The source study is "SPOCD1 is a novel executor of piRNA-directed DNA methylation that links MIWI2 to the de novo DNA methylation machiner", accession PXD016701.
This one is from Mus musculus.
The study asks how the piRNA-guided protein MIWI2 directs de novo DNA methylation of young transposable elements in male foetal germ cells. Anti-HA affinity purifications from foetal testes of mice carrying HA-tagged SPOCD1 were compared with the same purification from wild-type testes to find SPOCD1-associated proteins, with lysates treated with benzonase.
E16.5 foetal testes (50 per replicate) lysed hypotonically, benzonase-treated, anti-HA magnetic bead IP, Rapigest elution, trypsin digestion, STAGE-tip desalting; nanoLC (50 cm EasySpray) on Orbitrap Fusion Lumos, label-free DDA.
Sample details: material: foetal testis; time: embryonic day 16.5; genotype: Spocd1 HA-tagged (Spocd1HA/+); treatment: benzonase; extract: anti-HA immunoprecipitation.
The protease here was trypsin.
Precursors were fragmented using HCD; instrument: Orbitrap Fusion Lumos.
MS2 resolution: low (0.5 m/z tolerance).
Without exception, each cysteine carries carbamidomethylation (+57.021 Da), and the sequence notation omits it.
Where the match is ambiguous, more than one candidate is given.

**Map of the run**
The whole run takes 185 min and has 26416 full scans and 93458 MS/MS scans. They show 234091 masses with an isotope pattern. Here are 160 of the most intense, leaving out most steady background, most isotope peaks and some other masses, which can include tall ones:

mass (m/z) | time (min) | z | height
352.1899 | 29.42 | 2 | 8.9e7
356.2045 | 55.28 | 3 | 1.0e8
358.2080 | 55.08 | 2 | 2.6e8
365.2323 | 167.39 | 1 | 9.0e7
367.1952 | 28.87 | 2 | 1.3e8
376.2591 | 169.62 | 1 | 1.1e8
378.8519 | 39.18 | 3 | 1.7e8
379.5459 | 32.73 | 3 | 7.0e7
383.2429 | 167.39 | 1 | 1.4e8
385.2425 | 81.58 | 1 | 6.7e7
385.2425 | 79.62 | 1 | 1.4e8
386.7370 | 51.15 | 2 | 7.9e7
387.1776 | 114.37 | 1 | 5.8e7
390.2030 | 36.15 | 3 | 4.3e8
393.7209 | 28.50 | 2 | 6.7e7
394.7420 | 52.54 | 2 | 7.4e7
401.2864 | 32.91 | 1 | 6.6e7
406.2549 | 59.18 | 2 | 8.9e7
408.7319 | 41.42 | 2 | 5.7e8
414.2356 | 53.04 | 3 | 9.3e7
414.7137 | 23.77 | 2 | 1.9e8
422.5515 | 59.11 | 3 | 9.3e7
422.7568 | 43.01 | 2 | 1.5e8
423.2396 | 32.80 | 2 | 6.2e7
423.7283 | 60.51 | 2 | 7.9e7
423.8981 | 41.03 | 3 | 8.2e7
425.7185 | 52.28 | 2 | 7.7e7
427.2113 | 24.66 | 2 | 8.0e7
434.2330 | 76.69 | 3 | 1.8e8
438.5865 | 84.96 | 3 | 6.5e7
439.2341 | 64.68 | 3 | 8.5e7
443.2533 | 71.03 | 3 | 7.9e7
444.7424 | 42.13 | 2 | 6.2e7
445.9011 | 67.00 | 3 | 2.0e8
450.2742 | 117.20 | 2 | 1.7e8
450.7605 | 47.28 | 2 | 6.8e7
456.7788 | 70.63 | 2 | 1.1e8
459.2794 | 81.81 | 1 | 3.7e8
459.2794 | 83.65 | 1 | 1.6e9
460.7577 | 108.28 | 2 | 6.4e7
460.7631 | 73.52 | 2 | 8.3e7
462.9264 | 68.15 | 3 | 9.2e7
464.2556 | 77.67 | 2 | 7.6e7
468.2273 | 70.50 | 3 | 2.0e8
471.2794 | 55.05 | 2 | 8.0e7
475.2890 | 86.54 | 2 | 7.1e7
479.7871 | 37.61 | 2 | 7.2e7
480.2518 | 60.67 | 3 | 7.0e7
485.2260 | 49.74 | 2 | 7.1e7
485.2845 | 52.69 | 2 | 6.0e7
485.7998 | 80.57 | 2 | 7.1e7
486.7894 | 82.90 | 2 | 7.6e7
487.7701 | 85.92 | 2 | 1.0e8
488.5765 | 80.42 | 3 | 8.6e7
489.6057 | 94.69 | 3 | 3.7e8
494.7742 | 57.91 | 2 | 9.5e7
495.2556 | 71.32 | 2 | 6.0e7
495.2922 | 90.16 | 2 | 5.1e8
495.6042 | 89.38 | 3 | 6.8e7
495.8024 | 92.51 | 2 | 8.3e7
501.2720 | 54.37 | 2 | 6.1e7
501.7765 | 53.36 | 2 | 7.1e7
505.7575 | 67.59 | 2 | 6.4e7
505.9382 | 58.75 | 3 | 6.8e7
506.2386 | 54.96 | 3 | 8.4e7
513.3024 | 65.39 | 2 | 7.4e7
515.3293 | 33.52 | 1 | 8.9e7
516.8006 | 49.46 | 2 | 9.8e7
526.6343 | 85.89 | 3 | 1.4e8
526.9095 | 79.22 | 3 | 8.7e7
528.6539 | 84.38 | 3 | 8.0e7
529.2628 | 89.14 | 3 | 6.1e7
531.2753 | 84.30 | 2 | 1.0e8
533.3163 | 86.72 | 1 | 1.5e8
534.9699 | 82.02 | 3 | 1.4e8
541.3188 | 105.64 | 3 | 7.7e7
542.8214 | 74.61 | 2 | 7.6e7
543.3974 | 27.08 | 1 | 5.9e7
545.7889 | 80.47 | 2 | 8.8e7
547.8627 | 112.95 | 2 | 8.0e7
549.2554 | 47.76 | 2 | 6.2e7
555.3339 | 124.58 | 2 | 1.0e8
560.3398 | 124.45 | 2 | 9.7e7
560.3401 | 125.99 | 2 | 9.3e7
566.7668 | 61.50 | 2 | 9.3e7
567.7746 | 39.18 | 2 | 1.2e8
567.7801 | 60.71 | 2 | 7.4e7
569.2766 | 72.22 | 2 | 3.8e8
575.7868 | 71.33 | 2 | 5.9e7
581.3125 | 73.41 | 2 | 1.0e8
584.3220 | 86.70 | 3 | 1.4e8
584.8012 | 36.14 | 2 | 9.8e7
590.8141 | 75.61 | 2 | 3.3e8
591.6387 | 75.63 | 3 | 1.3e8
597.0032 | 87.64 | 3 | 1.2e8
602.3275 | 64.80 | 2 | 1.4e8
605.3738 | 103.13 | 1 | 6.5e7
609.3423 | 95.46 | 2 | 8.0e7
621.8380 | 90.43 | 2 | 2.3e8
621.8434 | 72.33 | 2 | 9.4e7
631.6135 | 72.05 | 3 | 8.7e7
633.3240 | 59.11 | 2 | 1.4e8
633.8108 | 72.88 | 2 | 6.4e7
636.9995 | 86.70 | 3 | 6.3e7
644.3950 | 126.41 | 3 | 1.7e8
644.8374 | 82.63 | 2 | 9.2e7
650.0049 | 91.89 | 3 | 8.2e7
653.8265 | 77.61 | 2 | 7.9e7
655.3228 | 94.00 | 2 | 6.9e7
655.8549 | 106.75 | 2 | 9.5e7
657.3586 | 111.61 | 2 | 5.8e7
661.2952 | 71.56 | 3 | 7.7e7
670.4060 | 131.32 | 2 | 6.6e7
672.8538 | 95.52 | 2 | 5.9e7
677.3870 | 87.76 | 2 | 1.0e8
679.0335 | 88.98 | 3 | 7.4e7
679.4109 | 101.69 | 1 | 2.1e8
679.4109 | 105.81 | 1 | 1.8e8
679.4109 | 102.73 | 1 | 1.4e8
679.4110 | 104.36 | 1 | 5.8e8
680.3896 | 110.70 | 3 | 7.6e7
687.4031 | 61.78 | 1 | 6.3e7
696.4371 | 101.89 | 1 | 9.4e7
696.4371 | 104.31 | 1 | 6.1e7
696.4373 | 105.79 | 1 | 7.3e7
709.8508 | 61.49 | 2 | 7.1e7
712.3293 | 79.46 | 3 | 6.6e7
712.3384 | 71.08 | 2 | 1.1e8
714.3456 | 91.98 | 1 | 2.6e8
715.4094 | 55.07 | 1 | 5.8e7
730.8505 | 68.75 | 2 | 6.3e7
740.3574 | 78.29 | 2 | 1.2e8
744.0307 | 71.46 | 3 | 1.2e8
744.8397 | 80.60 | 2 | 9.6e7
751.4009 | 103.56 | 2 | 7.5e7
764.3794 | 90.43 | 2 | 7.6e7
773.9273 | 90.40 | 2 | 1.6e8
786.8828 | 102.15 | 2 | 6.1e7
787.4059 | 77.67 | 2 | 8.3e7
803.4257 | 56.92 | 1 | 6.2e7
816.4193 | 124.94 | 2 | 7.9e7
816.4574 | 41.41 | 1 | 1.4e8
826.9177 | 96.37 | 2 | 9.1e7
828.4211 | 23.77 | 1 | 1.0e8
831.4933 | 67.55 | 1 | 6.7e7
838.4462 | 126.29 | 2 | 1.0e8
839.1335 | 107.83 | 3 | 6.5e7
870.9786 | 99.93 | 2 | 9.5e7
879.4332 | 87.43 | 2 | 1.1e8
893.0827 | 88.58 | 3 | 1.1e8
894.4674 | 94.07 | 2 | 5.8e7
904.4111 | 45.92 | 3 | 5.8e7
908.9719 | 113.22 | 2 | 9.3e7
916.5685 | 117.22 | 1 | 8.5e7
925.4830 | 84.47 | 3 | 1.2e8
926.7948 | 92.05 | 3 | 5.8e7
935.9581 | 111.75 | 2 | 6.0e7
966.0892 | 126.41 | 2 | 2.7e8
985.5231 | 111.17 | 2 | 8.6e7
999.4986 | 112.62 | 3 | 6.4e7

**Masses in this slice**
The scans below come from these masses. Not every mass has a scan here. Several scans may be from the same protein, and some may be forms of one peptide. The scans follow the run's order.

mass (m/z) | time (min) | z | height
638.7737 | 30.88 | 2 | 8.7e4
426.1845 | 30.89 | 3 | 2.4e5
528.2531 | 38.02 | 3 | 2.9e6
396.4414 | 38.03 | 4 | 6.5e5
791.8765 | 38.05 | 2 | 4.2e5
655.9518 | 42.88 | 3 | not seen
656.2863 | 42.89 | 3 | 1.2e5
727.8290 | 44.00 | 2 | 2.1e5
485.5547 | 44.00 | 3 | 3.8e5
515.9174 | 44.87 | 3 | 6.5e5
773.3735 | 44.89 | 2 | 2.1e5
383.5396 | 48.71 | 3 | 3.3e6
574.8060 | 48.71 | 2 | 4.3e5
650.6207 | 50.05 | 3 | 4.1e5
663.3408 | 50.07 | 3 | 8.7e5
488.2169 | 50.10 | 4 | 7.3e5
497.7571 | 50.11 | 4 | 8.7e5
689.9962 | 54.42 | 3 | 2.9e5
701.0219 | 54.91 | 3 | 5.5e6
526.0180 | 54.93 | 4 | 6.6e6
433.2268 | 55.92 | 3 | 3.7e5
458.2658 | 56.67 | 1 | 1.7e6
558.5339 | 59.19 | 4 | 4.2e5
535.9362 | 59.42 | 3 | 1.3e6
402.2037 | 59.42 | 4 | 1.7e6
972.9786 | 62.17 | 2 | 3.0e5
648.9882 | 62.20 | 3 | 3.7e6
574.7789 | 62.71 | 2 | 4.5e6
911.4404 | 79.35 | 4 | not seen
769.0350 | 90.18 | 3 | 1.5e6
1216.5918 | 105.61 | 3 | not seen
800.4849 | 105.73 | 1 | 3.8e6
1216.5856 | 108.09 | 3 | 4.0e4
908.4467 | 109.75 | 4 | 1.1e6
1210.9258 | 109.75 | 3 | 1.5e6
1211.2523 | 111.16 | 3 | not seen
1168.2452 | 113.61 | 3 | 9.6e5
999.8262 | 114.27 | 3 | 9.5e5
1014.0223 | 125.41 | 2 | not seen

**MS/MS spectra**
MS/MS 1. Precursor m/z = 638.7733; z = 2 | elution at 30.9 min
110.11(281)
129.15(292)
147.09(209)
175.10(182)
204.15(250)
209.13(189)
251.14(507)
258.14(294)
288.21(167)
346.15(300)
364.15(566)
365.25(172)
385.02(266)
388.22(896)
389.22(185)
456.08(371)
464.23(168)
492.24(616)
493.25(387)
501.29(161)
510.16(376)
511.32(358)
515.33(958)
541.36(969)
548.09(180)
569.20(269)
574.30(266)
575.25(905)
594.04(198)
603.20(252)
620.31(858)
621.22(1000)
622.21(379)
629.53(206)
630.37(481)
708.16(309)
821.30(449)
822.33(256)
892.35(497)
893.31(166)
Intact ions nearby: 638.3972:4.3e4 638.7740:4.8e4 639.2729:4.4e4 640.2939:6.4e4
Suggested sequence: CSHALSECQGK
How sure: 98%
From: Oxysterol-binding protein (Osbpl7, A2A716)
Ion assignments:
y1: 147.09
y2: 204.15
y4: 492.24
y5: 621.22
y6: 708.16
y7: 821.30
y8: 892.35
y9++: 515.33
b3: 385.02
b4: 456.08
b5: 569.20
y5-H2O: 603.20
precursor-H2O++: 629.53
imm H: 110.11
y5 13C: 622.21
y7 13C: 822.33
y8 13C: 893.31

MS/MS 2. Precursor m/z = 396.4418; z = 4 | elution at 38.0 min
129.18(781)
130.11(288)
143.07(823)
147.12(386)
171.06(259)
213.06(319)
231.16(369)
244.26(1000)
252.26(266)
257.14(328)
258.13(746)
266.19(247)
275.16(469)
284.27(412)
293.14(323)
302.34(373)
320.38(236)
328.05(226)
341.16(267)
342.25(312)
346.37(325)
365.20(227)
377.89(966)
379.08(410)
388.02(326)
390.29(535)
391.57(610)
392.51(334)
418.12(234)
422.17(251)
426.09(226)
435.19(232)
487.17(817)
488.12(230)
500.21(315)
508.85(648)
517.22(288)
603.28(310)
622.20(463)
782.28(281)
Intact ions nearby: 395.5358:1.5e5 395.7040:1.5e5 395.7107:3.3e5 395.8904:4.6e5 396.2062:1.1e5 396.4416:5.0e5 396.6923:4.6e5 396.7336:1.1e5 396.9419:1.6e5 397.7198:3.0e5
Suggested sequence: KHPCCVLSNPDQK
How sure: 99%
From: Nuclear factor 1 B-type (Nfib, P97863)
Ion assignments:
y1: 147.12
y2: 275.16
y3: 390.29
y4: 487.17
b2: 266.19
b5++: 342.25
b6: 782.28
b6++: 391.57
y1-H2O: 129.18
y2-H2O: 257.14
y4 13C: 488.12

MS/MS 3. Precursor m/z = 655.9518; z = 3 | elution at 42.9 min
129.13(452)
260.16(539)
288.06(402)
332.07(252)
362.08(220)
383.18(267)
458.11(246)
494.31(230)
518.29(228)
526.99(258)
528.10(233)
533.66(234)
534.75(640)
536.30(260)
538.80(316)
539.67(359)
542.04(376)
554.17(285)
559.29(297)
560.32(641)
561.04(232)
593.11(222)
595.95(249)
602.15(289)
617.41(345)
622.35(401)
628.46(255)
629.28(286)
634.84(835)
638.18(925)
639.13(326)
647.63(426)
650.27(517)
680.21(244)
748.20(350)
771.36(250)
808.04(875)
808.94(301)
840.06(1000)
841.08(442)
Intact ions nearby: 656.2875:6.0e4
Suggested sequence: TWHERDQDMSSPTTM(+15.99)K
How sure: 50%
Alternative assignments: TWHERDQDM(+15.99)SSPTTMK (confidence 40%)
The doubt is over which residue is modified.
From: Nuclear factor 1 B-type (Nfib, P97863)
Ion assignments (top candidate):
y5: 593.11
y6: 680.21
y13++: 771.36
y14++: 840.06
y14+++: 560.32
y15+++: 622.35
b2: 288.06
b4: 554.17
b8++: 534.75
y1-H2O: 129.13
b4-H2O: 536.30
a2: 260.16
precursor-H2O+++: 650.27

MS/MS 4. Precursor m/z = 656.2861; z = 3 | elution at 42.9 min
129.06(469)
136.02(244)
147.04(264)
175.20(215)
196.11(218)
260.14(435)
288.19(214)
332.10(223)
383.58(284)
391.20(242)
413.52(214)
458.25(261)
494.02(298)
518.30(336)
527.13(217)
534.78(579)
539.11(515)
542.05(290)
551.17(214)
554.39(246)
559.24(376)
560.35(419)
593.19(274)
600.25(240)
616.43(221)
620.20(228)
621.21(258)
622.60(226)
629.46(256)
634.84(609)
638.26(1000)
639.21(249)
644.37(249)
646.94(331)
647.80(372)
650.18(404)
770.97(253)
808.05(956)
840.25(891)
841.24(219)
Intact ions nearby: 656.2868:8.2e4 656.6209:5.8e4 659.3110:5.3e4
Suggested sequence: TWHERDQDMSSPTTM(+15.99)K via the M+1 peak
How sure: 80%
Alternative assignments: TWHERDQDM(+15.99)SSPTTMK via the M+1 peak (confidence 15%); TWHERDQDMSSP(+15.99)TTMK via the M+1 peak (confidence 5%)
The doubt is over which residue is modified.
From: Nuclear factor 1 B-type (Nfib, P97863)
Ion assignments (top candidate):
y1: 147.04
y5: 593.19
y14++: 840.25
y14+++: 560.35
y15+++: 622.60
b2: 288.19
b6++: 413.52
b8++: 534.78
b9++: 600.25
y1-H2O: 129.06
b10-H2O++: 634.84
a2: 260.14
b4 or y14-H2O+++: 554.39
precursor-H2O+++: 650.18

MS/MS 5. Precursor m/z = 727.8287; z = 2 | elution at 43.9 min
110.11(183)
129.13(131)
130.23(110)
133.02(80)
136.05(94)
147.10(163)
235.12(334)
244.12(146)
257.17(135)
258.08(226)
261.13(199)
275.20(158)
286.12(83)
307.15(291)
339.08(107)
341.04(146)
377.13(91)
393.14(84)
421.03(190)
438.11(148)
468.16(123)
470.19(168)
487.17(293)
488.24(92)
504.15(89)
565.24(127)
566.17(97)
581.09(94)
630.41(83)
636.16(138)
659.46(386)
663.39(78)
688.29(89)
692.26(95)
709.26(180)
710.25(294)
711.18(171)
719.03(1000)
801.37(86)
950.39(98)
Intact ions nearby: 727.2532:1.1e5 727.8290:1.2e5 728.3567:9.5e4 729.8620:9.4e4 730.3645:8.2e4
Compared with scan 2, this peptide measures about 128.10 Da lighter. Recurring here: that scan's y1, y2 and y4.
Suggested sequence: HPCCVLSNPDQK
How sure: 99%
From: Nuclear factor 1 B-type (Nfib, P97863)
Ion assignments:
y1: 147.10
y2: 275.20
y4: 487.17
y6: 688.29
y7: 801.37
y11++: 659.46
b2: 235.12
y1-H2O: 129.13
y2-H2O: 257.17
y2-NH3: 258.08
y4-NH3: 470.19
b3-H2O: 377.13
b5-H2O: 636.16
b8-H2O: 950.39
precursor-H2O++: 719.03
y4 13C: 488.24

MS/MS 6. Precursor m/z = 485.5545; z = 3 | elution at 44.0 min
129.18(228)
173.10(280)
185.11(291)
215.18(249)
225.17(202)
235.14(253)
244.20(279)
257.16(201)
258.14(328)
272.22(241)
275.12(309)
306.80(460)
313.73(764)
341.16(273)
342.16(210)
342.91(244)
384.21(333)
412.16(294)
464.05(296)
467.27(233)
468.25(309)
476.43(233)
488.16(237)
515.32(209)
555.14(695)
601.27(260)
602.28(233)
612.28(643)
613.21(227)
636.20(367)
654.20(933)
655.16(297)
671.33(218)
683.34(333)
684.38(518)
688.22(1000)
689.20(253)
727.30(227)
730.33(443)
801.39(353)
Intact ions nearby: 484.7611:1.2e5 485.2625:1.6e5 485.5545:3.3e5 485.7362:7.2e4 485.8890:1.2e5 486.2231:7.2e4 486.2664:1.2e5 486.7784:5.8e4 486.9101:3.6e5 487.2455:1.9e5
Same neutral mass as scan 5, at another charge and at about the same time. The peaks in common include that scan's b2, y2, y6 and y7.
Suggested sequence: HPCCVLSNPDQK
How sure: 99%
From: Nuclear factor 1 B-type (Nfib, P97863)
Ion assignments:
y2: 275.12
y4++: 244.20
y5: 601.27
y6: 688.22
y7: 801.39
b2: 235.14
b4: 555.14
b5: 654.20
b6++: 384.21
y2-H2O: 257.16
y2-NH3: 258.14
b5-H2O: 636.20
b5 13C: 655.16
y6 13C: 689.20

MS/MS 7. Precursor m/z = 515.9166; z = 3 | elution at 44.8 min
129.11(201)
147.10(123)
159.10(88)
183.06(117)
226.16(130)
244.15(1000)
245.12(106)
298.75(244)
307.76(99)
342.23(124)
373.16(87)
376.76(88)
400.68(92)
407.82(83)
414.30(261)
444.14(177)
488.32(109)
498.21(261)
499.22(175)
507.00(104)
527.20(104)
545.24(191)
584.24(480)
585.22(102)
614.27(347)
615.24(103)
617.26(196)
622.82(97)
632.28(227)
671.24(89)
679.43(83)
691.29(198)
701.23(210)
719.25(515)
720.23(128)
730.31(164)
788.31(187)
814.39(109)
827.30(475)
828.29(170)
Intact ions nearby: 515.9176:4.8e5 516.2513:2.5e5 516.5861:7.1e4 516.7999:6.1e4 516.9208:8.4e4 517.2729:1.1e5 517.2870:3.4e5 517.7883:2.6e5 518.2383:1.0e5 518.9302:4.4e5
Suggested sequence: RSEATSSPLEEDPK
How sure: 99%
From: SPOC domain-containing protein 1 (Spocd1, B1ASB6)
Ion assignments:
y1: 147.10
y4: 488.32
y5: 617.26
y6: 730.31
y7: 827.30
y7++: 414.30
b3: 373.16
b4: 444.14
b5: 545.24
b6: 632.28
b7: 719.25
b5-H2O: 527.20
b6-H2O: 614.27
a1 or y1-H2O: 129.11
y2-H2O or b2-H2O: 226.16
y2 or b2: 244.15
b13-H2O++ or a7: 691.29
b7 13C: 720.23
y7 13C: 828.29

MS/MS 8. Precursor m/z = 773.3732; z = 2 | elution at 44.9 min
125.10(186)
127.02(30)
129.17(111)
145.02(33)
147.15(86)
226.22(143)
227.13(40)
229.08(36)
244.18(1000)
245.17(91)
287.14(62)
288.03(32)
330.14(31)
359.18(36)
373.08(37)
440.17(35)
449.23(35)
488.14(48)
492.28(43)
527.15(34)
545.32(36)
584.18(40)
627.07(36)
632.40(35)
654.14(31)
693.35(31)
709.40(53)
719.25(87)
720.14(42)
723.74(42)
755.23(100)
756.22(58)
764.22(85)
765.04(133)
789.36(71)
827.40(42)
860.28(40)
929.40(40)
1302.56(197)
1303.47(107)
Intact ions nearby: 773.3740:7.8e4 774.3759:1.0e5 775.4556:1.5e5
The same neutral mass as scan 7, in a different charge state and at about the same time. The peaks in common include scan 7's b3, b5, b6, b7, y1, y4 and y7.
Suggested sequence: RSEATSSPLEEDPK
How sure: 99%
From: SPOC domain-containing protein 1 (Spocd1, B1ASB6)
Ion assignments:
y1: 147.15
y2: 244.18
y3: 359.18
y4: 488.14
y7: 827.40
b3: 373.08
b5: 545.32
b6: 632.40
b7: 719.25
b9: 929.40
y9-H2O++: 492.28
b5-H2O: 527.15
a1 or y1-H2O: 129.17
y2-H2O or b2-H2O: 226.22
y12 or b12: 1302.56
precursor-H2O++: 764.22
b7 13C: 720.14

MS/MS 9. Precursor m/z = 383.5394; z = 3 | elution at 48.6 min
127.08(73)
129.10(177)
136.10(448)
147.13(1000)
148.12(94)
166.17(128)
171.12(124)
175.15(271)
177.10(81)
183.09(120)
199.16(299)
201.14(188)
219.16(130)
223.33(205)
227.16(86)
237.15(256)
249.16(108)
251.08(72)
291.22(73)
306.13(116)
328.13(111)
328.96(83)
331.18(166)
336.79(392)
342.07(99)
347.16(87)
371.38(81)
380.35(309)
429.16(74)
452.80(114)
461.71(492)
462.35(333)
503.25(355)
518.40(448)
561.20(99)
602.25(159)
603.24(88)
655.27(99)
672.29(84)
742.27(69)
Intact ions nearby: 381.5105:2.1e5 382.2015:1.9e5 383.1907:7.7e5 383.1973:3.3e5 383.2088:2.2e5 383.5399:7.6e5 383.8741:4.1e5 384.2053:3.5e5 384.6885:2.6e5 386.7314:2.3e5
Suggested sequence: ILYSPEDRR
How sure: 99%
From: SPOC domain-containing protein 1 (Spocd1, B1ASB6)
Ion assignments:
y1: 175.15
y2: 331.18
y2++: 166.17
y5: 672.29
y5++: 336.79
y6++: 380.35
y7++: 461.71
y8++: 518.40
b2: 227.16
y3-NH3: 429.16
y6-NH3: 742.27
y6-H2O++: 371.38
a2: 199.16
imm Y: 136.10

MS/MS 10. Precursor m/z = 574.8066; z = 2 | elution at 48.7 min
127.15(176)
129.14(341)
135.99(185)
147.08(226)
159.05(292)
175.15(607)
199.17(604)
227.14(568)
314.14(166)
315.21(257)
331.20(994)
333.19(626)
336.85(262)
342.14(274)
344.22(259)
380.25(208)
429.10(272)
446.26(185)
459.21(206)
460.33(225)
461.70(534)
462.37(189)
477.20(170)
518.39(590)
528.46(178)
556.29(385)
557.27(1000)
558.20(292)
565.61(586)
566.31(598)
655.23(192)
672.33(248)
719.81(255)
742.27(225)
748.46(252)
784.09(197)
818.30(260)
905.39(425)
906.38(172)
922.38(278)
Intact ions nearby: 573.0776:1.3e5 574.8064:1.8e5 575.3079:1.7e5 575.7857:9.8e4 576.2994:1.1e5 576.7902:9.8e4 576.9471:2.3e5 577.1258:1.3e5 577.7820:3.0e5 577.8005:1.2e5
The same neutral mass as scan 9, in a different charge state and at about the same time. The peaks in common include that scan's b2, y1, y2, y5, y5++, y6++, y7++ and y8++.
Suggested sequence: ILYSPEDRR
How sure: 99%
From: SPOC domain-containing protein 1 (Spocd1, B1ASB6)
Ion assignments:
y1: 175.15
y2: 331.20
y3: 446.26
y5: 672.33
y5++: 336.85
y6++: 380.25
y7: 922.38
y7++: 461.70
y8++: 518.39
b2: 227.14
b4: 477.20
b7: 818.30
y2-NH3: 314.14
y3-NH3: 429.10
y6-NH3: 742.27
y7-NH3: 905.39
b4-H2O: 459.21
b5-H2O: 556.29
a2: 199.17
precursor-H2O++: 565.61
imm Y: 135.99
y7-NH3 13C: 906.38

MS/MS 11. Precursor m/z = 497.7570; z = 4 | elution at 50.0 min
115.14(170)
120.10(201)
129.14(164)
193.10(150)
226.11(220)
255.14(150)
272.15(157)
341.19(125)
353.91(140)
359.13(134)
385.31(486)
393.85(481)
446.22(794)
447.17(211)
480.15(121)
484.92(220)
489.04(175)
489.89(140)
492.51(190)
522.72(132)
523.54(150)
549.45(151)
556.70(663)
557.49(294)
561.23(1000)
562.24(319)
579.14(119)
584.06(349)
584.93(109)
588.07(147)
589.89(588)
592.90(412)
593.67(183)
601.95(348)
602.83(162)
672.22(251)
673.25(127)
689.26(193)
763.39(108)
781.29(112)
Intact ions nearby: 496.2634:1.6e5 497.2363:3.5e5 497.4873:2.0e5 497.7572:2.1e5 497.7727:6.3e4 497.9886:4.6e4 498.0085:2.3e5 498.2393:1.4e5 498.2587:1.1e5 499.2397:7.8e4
Suggested sequence: KPEKPLFSSTSPQDSSPR
How sure: 90%
From: Nuclear factor 1 B-type (Nfib, P97863)
Ion assignments:
y2: 272.15
y3: 359.13
y4: 446.22
y5: 561.23
y6: 689.26
y7++: 393.85
b2: 226.11
b11++: 601.95
y2-NH3: 255.14
y3-H2O: 341.19
y6-NH3: 672.22
b10-H2O++: 549.45
b11-H2O++: 592.90
imm F: 120.10
y4 13C: 447.17
y5 13C: 562.24
y6-NH3 13C: 673.25

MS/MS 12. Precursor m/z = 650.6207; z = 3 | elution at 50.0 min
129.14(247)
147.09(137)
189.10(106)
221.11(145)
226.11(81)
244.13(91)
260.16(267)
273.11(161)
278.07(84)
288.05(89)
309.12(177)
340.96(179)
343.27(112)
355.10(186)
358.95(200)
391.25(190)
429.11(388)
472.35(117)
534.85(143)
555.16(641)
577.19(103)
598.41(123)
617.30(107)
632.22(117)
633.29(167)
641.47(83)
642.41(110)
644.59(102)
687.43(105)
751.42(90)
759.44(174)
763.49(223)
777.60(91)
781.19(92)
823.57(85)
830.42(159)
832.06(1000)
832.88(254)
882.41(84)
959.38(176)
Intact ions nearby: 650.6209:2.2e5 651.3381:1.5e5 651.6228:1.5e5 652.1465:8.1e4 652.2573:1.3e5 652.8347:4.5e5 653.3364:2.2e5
Suggested sequence: TWHERDQDMSSPTTMK
How sure: 90%
From: Nuclear factor 1 B-type (Nfib, P97863)
Ion assignments:
y1: 147.09
y2: 278.07
y5: 577.19
y7: 751.42
y8: 882.41
y13++: 763.49
y14++: 832.06
y14+++: 555.16
b2: 288.05
b8++: 534.85
b11++: 687.43
y1-H2O: 129.14
a2 or y2-H2O: 260.16

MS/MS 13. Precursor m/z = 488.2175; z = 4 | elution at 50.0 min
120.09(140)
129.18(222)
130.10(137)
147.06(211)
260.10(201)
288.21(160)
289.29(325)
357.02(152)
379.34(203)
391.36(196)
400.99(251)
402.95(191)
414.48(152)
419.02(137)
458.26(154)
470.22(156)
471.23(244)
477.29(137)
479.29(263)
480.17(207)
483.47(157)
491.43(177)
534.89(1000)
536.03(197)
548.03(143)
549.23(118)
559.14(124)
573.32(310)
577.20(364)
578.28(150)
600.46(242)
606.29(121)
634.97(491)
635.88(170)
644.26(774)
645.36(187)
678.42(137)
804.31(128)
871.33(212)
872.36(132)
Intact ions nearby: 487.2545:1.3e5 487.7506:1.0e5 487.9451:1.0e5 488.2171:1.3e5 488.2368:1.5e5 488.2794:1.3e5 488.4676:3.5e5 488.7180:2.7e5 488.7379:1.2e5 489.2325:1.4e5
Same neutral mass as scan 12, in a different charge state and at about the same time. Shared peaks include scan 12's b2, b8++, y1 and y5.
Suggested sequence: TWHERDQDMSSPTTMK
How sure: 99%
From: Nuclear factor 1 B-type (Nfib, P97863)
Ion assignments:
y1: 147.06
y3: 379.34
y5: 577.20
y5++: 289.29
b2: 288.21
b7++: 477.29
b8++: 534.89
b8+++: 357.02
b9++: 600.46
b10++: 644.26
b10-H2O++: 634.97
b11-H2O++: 678.42
a2 or y2-H2O: 260.10
y5 13C: 578.28

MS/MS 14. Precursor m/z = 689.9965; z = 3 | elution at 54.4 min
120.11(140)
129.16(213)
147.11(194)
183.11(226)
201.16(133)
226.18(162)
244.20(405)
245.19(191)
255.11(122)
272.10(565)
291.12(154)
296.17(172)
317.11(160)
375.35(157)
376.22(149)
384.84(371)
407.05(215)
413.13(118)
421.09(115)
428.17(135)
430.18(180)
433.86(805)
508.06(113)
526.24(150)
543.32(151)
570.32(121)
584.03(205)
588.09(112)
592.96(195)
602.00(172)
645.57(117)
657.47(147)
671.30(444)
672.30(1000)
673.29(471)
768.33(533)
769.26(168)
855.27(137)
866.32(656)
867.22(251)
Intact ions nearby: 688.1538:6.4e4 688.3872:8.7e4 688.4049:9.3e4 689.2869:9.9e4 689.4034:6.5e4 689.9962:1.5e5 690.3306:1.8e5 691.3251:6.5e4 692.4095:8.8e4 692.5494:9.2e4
Compared with scan 11, the neutral mass is about 79.97 Da heavier. Recurring here: that scan's b2, b11++ and y2. Shifted by that mass: that scan's y4 to 526.24.
Suggested sequence: KPEKPLFSSTSPQDSS(+79.97)PR
How sure: 95%
From: Nuclear factor 1 B-type (Nfib, P97863)
Ion assignments:
y2: 272.10
y4: 526.24
y7: 866.32
b2: 226.18
b11++: 602.00
y2-NH3: 255.11
y5-H3PO4: 543.32
y6-H3PO4: 671.30
y7-H3PO4: 768.33
y7-H3PO4++: 384.84
y8-H3PO4: 855.27
b11-H2O++: 592.96
y3-H2O or b7++: 421.09
y4-H3PO4 or y8-H3PO4++: 428.17
y7++ or b12+++: 433.86
b9++ or y4-H2O: 508.06
precursor-H3PO4+++: 657.47
imm F: 120.11
y7 13C: 867.22

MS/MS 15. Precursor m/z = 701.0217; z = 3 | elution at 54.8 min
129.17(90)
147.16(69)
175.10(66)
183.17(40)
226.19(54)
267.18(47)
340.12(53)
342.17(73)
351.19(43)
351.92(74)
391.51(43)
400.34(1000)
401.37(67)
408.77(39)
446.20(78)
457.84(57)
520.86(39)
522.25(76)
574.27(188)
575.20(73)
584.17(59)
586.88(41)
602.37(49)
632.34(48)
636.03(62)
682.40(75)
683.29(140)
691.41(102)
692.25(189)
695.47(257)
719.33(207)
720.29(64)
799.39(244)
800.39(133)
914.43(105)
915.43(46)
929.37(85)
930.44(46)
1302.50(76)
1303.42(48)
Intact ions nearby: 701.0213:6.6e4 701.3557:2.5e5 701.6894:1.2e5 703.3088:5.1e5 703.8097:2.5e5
Relative to scan 8, this peptide measures about 555.31 Da heavier. Shared peaks include that scan's b6 and b7. Shifted by that mass: scan 8's y2 to 799.39 (y7 here), y3 to 914.43 (y8 here).
Suggested sequence: RSEATSSPLEEDPKQSLAR
How sure: 99%
From: SPOC domain-containing protein 1 (Spocd1, B1ASB6)
Ion assignments:
y1: 175.10
y4: 446.20
y5: 574.27
y7: 799.39
y7++: 400.34
y8: 914.43
y8++: 457.84
y9++: 522.25
y10++: 586.88
b6: 632.34
b7: 719.33
b8++: 408.77
b12: 1302.50
y3-NH3: 342.17
b10-H2O++: 520.86
b13-H2O++: 691.41
a1: 129.17
y12-NH3++ or y12-H2O++: 683.29
y12++ or b13-NH3++: 692.25
b9 or y17++: 929.37
y5 13C: 575.20
b7 13C: 720.29
y7 13C: 800.39
y8 13C: 915.43
b12 13C: 1303.42

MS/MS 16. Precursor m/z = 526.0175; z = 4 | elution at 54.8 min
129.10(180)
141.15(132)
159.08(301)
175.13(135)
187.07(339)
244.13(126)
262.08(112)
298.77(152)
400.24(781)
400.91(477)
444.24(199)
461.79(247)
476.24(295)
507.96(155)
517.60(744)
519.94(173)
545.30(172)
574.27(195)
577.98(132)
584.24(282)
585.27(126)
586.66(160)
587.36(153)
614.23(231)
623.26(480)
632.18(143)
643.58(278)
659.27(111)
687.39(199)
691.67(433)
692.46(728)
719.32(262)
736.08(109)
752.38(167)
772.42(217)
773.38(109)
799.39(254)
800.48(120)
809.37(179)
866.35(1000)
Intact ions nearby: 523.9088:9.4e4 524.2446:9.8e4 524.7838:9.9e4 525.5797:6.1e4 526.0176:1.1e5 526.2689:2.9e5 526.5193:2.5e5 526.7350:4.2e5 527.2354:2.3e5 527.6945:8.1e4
The same neutral mass as scan 15, in a different charge state and at about the same time. Shared peaks include that scan's b6, b7, y1, y5, y7++ and y10++.
Suggested sequence: RSEATSSPLEEDPKQSLAR
How sure: 99%
From: SPOC domain-containing protein 1 (Spocd1, B1ASB6)
Ion assignments:
y1: 175.13
y5: 574.27
y7++: 400.24
y10++: 586.66
y12+++: 461.79
b2: 244.13
b3++: 187.07
b4: 444.24
b5: 545.30
b6: 632.18
b7: 719.32
y10-H2O++: 577.98
a1: 129.10
y7 or b8-NH3: 799.39

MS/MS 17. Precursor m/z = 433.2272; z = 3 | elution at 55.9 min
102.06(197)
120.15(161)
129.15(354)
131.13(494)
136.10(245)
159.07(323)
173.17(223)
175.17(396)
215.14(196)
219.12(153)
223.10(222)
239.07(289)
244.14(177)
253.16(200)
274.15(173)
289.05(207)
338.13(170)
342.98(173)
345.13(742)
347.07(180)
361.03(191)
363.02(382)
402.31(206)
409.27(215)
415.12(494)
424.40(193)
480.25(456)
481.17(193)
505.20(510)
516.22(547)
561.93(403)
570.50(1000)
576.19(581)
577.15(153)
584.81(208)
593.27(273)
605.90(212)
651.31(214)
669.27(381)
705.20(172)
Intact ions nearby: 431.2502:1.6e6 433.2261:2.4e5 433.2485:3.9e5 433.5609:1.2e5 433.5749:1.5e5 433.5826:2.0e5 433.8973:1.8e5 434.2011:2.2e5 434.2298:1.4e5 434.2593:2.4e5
Suggested sequence: THVAALEACAVR
How sure: 99%
From: Octanoyl-[acyl-carrier-protein]:protein N-octanoyltransferase LIPT2, mitochondrial (Lipt2, Q9D009)
Ion assignments:
y1: 175.17
y2: 274.15
y3: 345.13
y3++: 173.17
y4: 505.20
y4++: 253.16
y5: 576.19
y6: 705.20
b2: 239.07
b2++: 120.15
b3: 338.13
b4: 409.27
b5: 480.25
b6: 593.27
b5 13C: 481.17
y5 13C: 577.15

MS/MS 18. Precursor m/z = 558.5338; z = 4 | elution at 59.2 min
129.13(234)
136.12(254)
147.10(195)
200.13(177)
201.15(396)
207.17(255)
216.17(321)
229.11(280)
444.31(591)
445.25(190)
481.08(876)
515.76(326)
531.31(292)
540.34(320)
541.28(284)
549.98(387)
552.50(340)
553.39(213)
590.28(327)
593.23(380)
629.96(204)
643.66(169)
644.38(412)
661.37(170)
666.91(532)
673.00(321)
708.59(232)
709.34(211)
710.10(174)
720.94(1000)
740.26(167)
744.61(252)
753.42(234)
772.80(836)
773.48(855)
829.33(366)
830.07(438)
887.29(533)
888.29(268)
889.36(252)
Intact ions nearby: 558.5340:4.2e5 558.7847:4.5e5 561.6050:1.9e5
Suggested sequence: SQETQLGAEDRKEDLPLSSK
How sure: 99%
From: Endonuclease 8-like 1 (Neil1, Q8K4Q6)
Ion assignments:
y1: 147.10
y5: 531.31
y6: 644.38
y13++: 744.61
y14++: 772.80
y14+++: 515.76
y15++: 829.33
y17+++: 629.96
b2: 216.17
y1-H2O: 129.13

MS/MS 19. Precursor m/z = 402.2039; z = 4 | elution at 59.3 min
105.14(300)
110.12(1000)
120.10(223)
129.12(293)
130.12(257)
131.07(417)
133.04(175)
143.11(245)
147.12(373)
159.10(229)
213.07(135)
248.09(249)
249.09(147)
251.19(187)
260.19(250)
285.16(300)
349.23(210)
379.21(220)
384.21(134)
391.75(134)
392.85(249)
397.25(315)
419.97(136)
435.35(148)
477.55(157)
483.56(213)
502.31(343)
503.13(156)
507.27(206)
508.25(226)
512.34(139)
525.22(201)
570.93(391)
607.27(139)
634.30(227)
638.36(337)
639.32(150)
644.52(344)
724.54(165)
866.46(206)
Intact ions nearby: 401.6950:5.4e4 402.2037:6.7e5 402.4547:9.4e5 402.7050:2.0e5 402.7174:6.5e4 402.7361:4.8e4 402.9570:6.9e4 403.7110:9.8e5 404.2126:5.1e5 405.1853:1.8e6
Suggested sequence: ASCFHHDLLQHLK
How sure: 99%
From: SPOC domain-containing protein 1 (Spocd1, B1ASB6)
Ion assignments:
y1: 147.12
y2: 260.19
y3: 397.25
y4: 525.22
y5: 638.36
y6+++: 251.19
y7: 866.46
y8++: 502.31
y9++: 570.93
y10++: 644.52
y11++: 724.54
y11+++: 483.56
y12+++: 512.34
b2: 159.10
y1-H2O: 129.12
y3-H2O: 379.21
y4-H2O: 507.27
y4-NH3: 508.25
a2: 131.07
imm H: 110.12
imm F: 120.10
y5 13C: 639.32

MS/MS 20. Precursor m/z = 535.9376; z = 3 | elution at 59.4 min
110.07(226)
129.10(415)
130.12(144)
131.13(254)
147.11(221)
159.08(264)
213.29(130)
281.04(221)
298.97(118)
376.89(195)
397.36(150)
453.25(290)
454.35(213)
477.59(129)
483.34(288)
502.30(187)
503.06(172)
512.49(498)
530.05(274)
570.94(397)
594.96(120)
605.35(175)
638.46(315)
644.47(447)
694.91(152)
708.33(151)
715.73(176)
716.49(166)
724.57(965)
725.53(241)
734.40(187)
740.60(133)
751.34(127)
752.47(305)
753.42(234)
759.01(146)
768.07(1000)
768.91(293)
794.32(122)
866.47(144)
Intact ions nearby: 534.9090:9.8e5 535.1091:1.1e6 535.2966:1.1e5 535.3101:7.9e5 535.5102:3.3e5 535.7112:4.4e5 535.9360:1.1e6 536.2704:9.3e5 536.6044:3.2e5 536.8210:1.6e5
Same neutral mass as scan 19, at another charge and at about the same time. Recurring here: that scan's y3, y5, y7, y8++, y9++, y10++, y11++ and y12+++.
Suggested sequence: ASCFHHDLLQHLK
How sure: 99%
From: SPOC domain-containing protein 1 (Spocd1, B1ASB6)
Ion assignments:
y1: 147.11
y3: 397.36
y5: 638.46
y6: 751.34
y7: 866.47
y8++: 502.30
y9++: 570.94
y10++: 644.47
y11++: 724.57
y12++: 768.07
y12+++: 512.49
b2: 159.08
b10++: 605.35
y1-H2O: 129.10
y12-H2O++: 759.01
a2: 131.13
precursor-H2O+++: 530.05
imm H: 110.07

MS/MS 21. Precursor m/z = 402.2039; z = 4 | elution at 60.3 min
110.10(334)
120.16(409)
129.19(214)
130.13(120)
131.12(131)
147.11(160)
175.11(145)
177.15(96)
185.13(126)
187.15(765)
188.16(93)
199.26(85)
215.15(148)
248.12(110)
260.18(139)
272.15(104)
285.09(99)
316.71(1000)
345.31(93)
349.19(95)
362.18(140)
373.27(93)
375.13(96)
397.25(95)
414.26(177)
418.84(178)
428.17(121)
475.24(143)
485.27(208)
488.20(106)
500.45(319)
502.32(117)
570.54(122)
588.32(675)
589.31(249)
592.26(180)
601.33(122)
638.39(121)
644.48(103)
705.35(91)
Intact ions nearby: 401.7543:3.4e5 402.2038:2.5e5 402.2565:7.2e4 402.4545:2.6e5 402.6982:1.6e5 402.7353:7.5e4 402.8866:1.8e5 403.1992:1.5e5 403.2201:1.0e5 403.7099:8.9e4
Same precursor as scan 19. Shared peaks include scan 19's y1, y2, y3, y5, y8++ and y10++.
Suggested sequence: ASCFHHDLLQHLK
How sure: 99%
From: SPOC domain-containing protein 1 (Spocd1, B1ASB6)
Ion assignments:
y1: 147.11
y2: 260.18
y3: 397.25
y3++: 199.26
y5: 638.39
y8++: 502.32
y10++: 644.48
b7++: 428.17
y1-H2O: 129.19
a2: 131.12
imm H: 110.10
imm F: 120.16

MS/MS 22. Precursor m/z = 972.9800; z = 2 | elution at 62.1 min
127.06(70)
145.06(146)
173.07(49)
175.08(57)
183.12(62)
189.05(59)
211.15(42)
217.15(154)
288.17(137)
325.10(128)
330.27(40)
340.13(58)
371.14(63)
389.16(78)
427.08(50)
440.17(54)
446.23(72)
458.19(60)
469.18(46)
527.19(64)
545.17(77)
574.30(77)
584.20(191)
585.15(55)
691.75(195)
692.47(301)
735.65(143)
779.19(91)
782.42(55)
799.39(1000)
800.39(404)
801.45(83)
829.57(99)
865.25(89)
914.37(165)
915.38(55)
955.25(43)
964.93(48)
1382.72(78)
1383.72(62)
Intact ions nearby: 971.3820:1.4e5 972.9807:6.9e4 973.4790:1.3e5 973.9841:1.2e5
Relative to scan 16, this peptide measures about 156.10 Da lighter. Shared peaks include scan 16's y1 and y5. Shifted by that mass: scan 16's b4 to 288.17 (b3 here), b5 to 389.16 (b4 here).
Suggested sequence: SEATSSPLEEDPKQSLAR
How sure: 99%
From: SPOC domain-containing protein 1 (Spocd1, B1ASB6)
Ion assignments:
y1: 175.08
y4: 446.23
y5: 574.30
y7: 799.39
y8: 914.37
y12: 1382.72
y12++: 691.75
y13++: 735.65
y14++: 779.19
y15++: 829.57
y16++: 865.25
b2: 217.15
b3: 288.17
b4: 389.16
y7-NH3: 782.42
b4-H2O: 371.14
b5-H2O: 458.19
b6-H2O: 545.17
a2: 189.05
y7 13C: 800.39
y8 13C: 915.38
y12 13C: 1383.72

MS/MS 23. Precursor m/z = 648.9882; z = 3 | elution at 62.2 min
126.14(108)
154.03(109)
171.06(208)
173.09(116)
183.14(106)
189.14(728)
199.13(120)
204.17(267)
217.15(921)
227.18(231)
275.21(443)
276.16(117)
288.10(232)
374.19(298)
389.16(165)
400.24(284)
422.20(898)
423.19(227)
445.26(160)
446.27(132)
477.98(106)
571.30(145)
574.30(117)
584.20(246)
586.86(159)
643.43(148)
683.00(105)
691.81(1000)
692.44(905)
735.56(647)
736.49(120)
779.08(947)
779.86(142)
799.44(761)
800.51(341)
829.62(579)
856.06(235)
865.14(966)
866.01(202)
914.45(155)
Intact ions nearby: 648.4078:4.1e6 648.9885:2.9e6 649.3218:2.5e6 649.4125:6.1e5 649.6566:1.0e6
Same neutral mass as scan 22, in a different charge state and at about the same time. The peaks in common include that scan's y5, y7, y8, y12++, y13++, y14++, y15++ and y16++.
Suggested sequence: SEATSSPLEEDPKQSLAR
How sure: 99%
From: SPOC domain-containing protein 1 (Spocd1, B1ASB6)
Ion assignments:
y5: 574.30
y7: 799.44
y7++: 400.24
y8: 914.45
y10++: 586.86
y12++: 691.81
y13++: 735.56
y14++: 779.08
y15++: 829.62
y16++: 865.14
b2: 217.15
b3: 288.10
b4: 389.16
y12-H2O++: 683.00
y16-H2O++: 856.06
b2-H2O: 199.13
a2: 189.14
y7 13C: 800.51

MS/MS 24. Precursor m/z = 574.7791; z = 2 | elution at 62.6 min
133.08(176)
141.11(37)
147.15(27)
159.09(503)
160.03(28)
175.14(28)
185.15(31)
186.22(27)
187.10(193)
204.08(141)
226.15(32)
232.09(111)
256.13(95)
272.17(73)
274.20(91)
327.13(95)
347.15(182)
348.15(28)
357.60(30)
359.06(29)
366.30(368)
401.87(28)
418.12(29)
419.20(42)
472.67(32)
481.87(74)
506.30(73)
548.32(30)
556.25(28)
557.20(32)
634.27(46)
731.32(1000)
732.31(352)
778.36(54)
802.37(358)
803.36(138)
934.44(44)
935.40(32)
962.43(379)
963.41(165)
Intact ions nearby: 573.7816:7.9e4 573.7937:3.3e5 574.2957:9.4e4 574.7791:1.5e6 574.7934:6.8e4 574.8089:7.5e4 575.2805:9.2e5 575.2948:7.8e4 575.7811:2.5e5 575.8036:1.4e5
Suggested sequence: SVCAPQSFPR
How sure: 99%
From: SPOC domain-containing protein 1 (Spocd1, B1ASB6)
Ion assignments:
y1: 175.14
y2: 272.17
y3: 419.20
y4: 506.30
y5: 634.27
y6: 731.32
y6++: 366.30
y7: 802.37
y7++: 401.87
y8: 962.43
y8++: 481.87
b2: 187.10
b3: 347.15
b4: 418.12
y8-H2O++: 472.67
a2: 159.09
y6 13C: 732.31
y7 13C: 803.36
y8 13C: 963.41

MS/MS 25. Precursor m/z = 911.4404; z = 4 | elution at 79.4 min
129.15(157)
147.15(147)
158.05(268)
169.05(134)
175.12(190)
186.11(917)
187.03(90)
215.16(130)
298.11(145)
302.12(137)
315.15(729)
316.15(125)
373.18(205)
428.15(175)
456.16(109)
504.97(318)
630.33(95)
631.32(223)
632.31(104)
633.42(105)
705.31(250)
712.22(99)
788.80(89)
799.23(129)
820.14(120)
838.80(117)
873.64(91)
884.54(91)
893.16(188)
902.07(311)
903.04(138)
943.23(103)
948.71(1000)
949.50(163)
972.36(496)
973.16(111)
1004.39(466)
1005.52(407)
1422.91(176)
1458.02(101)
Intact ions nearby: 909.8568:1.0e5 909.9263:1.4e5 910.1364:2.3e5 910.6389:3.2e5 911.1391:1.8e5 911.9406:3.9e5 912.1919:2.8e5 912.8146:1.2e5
Suggested sequence: NAEISDVAPVEETRELSPEQSTAGKPSDGSSALDR
How sure: 90%
From: Guanine nucleotide-binding protein-like 3 (Gnl3, Q8CI11)
Ion assignments:
y1: 175.12
y7: 705.31
y10: 1004.39
y16++: 788.80
y18++: 902.07
y27+++: 948.71
y28++: 1458.02
y28+++: 972.36
b2: 186.11
b3: 315.15
b4: 428.15
y4-H2O: 456.16
b2-NH3: 169.05
b3-NH3: 298.11
b7-NH3: 712.22
a2 or y1-NH3: 158.05
b6 or y6-H2O: 630.33

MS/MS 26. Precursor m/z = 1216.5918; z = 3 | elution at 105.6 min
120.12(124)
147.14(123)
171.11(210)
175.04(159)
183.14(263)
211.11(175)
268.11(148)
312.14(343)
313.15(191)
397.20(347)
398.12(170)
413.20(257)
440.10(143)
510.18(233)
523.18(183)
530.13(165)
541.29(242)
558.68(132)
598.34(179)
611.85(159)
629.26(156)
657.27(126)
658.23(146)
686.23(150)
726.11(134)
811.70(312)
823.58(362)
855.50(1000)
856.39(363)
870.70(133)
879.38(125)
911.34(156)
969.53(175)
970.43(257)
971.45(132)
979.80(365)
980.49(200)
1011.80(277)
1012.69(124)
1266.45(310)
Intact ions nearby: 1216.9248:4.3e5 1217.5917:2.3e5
Suggested sequence: TPITQGTGVNFPIGEIPSQPYYHDM(+15.99)NSGVNLQR via the M+1 peak
How sure: 90%
From: Nuclear factor 1 B-type (Nfib, P97863)
Ion assignments:
y1: 175.04
y5: 629.26
y6: 686.23
y22++: 1266.45
b3: 312.14
b4: 413.20
b5: 541.29
b6: 598.34
b5-H2O: 523.18
a2: 171.11
b9 or y14++: 855.50
b10 or b19++: 969.53
imm F: 120.12

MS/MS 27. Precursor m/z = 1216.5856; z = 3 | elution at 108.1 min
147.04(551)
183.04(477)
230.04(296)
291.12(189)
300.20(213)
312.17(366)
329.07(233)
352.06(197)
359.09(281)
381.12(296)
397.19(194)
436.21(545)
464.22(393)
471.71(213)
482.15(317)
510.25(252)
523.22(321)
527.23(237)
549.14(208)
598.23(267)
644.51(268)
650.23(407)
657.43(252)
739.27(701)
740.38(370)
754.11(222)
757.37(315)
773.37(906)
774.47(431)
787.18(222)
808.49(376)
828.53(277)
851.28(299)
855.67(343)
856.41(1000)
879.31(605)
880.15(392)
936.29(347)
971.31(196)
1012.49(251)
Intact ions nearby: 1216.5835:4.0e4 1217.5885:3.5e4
Suggested sequence: unknown

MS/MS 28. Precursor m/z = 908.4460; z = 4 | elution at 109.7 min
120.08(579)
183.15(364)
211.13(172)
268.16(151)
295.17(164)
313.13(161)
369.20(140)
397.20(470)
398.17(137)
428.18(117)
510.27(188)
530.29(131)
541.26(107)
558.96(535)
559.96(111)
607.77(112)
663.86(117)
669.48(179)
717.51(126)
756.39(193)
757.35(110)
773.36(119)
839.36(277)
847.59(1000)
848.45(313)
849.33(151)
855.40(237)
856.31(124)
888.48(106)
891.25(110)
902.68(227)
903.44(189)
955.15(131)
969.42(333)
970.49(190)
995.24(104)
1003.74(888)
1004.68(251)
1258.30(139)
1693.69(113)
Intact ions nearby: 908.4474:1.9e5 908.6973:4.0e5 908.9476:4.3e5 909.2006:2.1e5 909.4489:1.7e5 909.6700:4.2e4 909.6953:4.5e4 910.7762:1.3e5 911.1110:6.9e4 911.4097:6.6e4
Suggested sequence: TPITQGTGVNFPIGEIPSQPYYHDMNSGVNLQR
How sure: 90%
From: Nuclear factor 1 B-type (Nfib, P97863)
Ion assignments:
y4: 530.29
y7: 773.36
y12++: 717.51
y14: 1693.69
y14++: 847.59
y16++: 955.15
y17++: 1003.74
y22++: 1258.30
y22+++: 839.36
y23+++: 888.48
b5: 541.26
b8: 756.39
b9: 855.40
b9++: 428.18
b11++: 558.96
y17+++ or y6-NH3: 669.48
b10 or b19++: 969.42
imm F: 120.08
b8 13C: 757.35
b9 13C: 856.31

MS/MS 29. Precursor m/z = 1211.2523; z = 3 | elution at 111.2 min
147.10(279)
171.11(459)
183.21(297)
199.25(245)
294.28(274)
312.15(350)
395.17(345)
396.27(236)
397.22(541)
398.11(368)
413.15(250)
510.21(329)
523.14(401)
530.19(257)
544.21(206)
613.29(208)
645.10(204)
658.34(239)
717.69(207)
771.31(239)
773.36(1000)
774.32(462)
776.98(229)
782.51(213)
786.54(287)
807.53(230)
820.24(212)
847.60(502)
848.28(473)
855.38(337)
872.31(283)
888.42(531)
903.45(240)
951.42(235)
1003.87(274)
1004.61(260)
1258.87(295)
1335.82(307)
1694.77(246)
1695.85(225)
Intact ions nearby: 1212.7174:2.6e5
Against scan 28, the neutral mass is about 0.98 Da heavier. The peaks in common include scan 28's b9, y4, y7, y12++ and y17++.
Suggested sequence: TPITQGTGVNFPIGEIPSQPYYHDMN(+0.98)SGVNLQR
How sure: 80%
From: Nuclear factor 1 B-type (Nfib, P97863), if the peptide is right
Ion assignments:
y4: 530.19
y7: 773.36
y8: 888.42
y9++: 510.21
y12++: 717.69
y14: 1694.77
y14++: 848.28
y17++: 1003.87
y22++: 1258.87
b3: 312.15
b4: 413.15
b9: 855.38
b4-H2O: 395.17
b5-H2O: 523.14
b10-H2O: 951.42
a2: 171.11
y7 13C: 774.32
y14 13C: 1695.85

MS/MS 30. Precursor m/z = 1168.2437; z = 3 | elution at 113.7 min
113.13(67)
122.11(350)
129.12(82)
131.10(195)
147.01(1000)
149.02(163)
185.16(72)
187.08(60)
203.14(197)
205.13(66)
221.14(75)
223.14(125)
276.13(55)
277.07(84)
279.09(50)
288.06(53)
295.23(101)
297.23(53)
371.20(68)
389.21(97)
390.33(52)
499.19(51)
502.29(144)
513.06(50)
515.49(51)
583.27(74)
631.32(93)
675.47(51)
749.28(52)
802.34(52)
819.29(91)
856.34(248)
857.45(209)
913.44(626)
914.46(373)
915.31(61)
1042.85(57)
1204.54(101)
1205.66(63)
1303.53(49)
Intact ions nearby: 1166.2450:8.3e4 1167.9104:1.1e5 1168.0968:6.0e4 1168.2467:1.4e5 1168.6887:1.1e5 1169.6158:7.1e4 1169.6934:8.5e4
Suggested sequence: none found

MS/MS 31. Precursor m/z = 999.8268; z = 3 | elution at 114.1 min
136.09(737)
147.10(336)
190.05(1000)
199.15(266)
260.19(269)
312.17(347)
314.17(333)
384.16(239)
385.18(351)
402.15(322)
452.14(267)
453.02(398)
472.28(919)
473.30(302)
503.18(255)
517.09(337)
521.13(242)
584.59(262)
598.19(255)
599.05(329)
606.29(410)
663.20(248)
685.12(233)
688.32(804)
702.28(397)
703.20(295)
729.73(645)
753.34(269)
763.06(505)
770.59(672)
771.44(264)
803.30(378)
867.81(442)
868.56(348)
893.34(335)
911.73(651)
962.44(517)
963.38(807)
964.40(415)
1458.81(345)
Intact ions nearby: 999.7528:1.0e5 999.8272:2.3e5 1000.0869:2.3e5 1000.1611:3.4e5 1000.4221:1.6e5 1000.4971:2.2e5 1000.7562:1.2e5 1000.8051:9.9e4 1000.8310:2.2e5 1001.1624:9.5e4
Suggested sequence: ADHQPLTEASYVNLPTIALCN(+0.98)TDSPLR
How sure: 80%
Alternative assignments: ADHQ(+0.98)PLTEASYVNLPTIALCNTDSPLR (confidence 5%)
The doubt is over which residue is modified.
From: Small ribosomal subunit protein uS2 (Rpsa, P14206)
Ion assignments (top candidate):
y3: 385.18
y4: 472.28
y6: 688.32
y7: 803.30
y7++: 402.15
y13: 1458.81
y13++: 729.73
y16++: 893.34
b4: 452.14
b14++: 770.59
b11-H2O++: 598.19
a5: 521.13
y8 or b9: 963.38
imm Y: 136.09
y4 13C: 473.30

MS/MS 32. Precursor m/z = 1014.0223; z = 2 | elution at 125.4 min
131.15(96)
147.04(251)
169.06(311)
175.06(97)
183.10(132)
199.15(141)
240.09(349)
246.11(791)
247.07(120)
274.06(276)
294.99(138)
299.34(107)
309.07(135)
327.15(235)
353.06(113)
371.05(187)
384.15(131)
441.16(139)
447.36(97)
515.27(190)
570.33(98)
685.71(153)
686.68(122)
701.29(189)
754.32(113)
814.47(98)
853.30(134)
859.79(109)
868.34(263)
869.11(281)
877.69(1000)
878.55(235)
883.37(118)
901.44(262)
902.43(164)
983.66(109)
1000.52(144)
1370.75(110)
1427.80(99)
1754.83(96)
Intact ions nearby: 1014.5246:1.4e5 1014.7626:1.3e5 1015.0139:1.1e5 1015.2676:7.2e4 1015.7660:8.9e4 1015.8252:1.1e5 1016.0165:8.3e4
Suggested sequence: CLPAASGPGTDVSLWNILR
How sure: 99%
From: Oxysterol-binding protein (Osbpl7, A2A716)
Ion assignments:
y1: 175.06
y4: 515.27
y5: 701.29
y6: 814.47
y7: 901.44
y8: 1000.52
y12: 1370.75
y12++: 685.71
y13: 1427.80
y17++: 877.69
b2: 274.06
b3: 371.05
b8: 754.32
y3-NH3: 384.15
y7-H2O: 883.37
y17-H2O++: 868.34
b3-H2O: 353.06
a2: 246.11
y7 13C: 902.43

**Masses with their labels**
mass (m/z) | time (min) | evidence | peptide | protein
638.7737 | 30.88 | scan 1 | CSHALSECQGK | Osbpl7
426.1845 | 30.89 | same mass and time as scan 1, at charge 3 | CSHALSECQGK | Osbpl7
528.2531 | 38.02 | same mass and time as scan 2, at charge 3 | KHPCCVLSNPDQK | Nfib
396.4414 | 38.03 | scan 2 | KHPCCVLSNPDQK | Nfib
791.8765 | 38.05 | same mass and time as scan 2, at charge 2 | KHPCCVLSNPDQK | Nfib
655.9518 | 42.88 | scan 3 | TWHERDQDMSSPTTM(+15.99)K (site uncertain) | Nfib
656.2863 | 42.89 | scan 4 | TWHERDQDMSSPTTM(+15.99)K via the M+1 peak (site uncertain) | Nfib
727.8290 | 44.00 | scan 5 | HPCCVLSNPDQK | Nfib
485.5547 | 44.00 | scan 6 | HPCCVLSNPDQK | Nfib
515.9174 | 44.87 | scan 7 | RSEATSSPLEEDPK | Spocd1
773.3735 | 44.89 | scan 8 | RSEATSSPLEEDPK | Spocd1
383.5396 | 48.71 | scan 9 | ILYSPEDRR | Spocd1
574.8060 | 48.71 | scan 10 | ILYSPEDRR | Spocd1
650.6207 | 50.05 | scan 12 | TWHERDQDMSSPTTMK | Nfib
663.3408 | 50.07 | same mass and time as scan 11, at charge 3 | KPEKPLFSSTSPQDSSPR | Nfib
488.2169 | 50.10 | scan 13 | TWHERDQDMSSPTTMK | Nfib
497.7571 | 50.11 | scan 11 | KPEKPLFSSTSPQDSSPR | Nfib
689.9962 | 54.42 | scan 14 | KPEKPLFSSTSPQDSS(+79.97)PR | Nfib
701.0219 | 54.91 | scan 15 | RSEATSSPLEEDPKQSLAR | Spocd1
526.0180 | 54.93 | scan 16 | RSEATSSPLEEDPKQSLAR | Spocd1
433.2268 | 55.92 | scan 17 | THVAALEACAVR | Lipt2
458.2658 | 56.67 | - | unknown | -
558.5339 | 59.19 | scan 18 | SQETQLGAEDRKEDLPLSSK | Neil1
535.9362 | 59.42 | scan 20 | ASCFHHDLLQHLK | Spocd1
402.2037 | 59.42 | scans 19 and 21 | ASCFHHDLLQHLK | Spocd1
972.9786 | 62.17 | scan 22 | SEATSSPLEEDPKQSLAR | Spocd1
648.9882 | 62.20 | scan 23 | SEATSSPLEEDPKQSLAR | Spocd1
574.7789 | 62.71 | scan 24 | SVCAPQSFPR | Spocd1
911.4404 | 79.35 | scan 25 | NAEISDVAPVEETRELSPEQSTAGKPSDGSSALDR | Gnl3
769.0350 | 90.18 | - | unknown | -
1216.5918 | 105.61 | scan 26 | TPITQGTGVNFPIGEIPSQPYYHDM(+15.99)NSGVNLQR via the M+1 peak | Nfib
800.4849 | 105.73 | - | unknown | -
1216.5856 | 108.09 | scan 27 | unknown | -
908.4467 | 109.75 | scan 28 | TPITQGTGVNFPIGEIPSQPYYHDMNSGVNLQR | Nfib
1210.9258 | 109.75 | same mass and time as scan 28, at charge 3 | TPITQGTGVNFPIGEIPSQPYYHDMNSGVNLQR | Nfib
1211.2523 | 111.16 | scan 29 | TPITQGTGVNFPIGEIPSQPYYHDMN(+0.98)SGVNLQR (uncertain) | Nfib, if the peptide is right
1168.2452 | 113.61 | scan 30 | unknown | -
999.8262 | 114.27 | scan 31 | ADHQPLTEASYVNLPTIALCN(+0.98)TDSPLR (site uncertain) | Rpsa
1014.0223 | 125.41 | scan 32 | CLPAASGPGTDVSLWNILR | Osbpl7

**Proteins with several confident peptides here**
- Scans 1 and 32: 2 peptides of Oxysterol-binding protein (Osbpl7, A2A716). These scans cover residues 192-202 and 461-479 of its 837 residues.
- Scans 2, 3, 4, 5, 6, 11, 12, 13, 14, 26 and 28: 5 peptides of Nuclear factor 1 B-type (Nfib, P97863). These scans cover residues 100-112, 229-261 and 302-335 of its 570 residues. Scan 29 may belong here too.
- Scans 7, 8, 9, 10, 15, 16, 19, 20, 21, 22, 23 and 24: 6 peptides of SPOC domain-containing protein 1 (Spocd1, B1ASB6). These scans cover residues 854-880, 887-896 and 939-951 of its 1015 residues.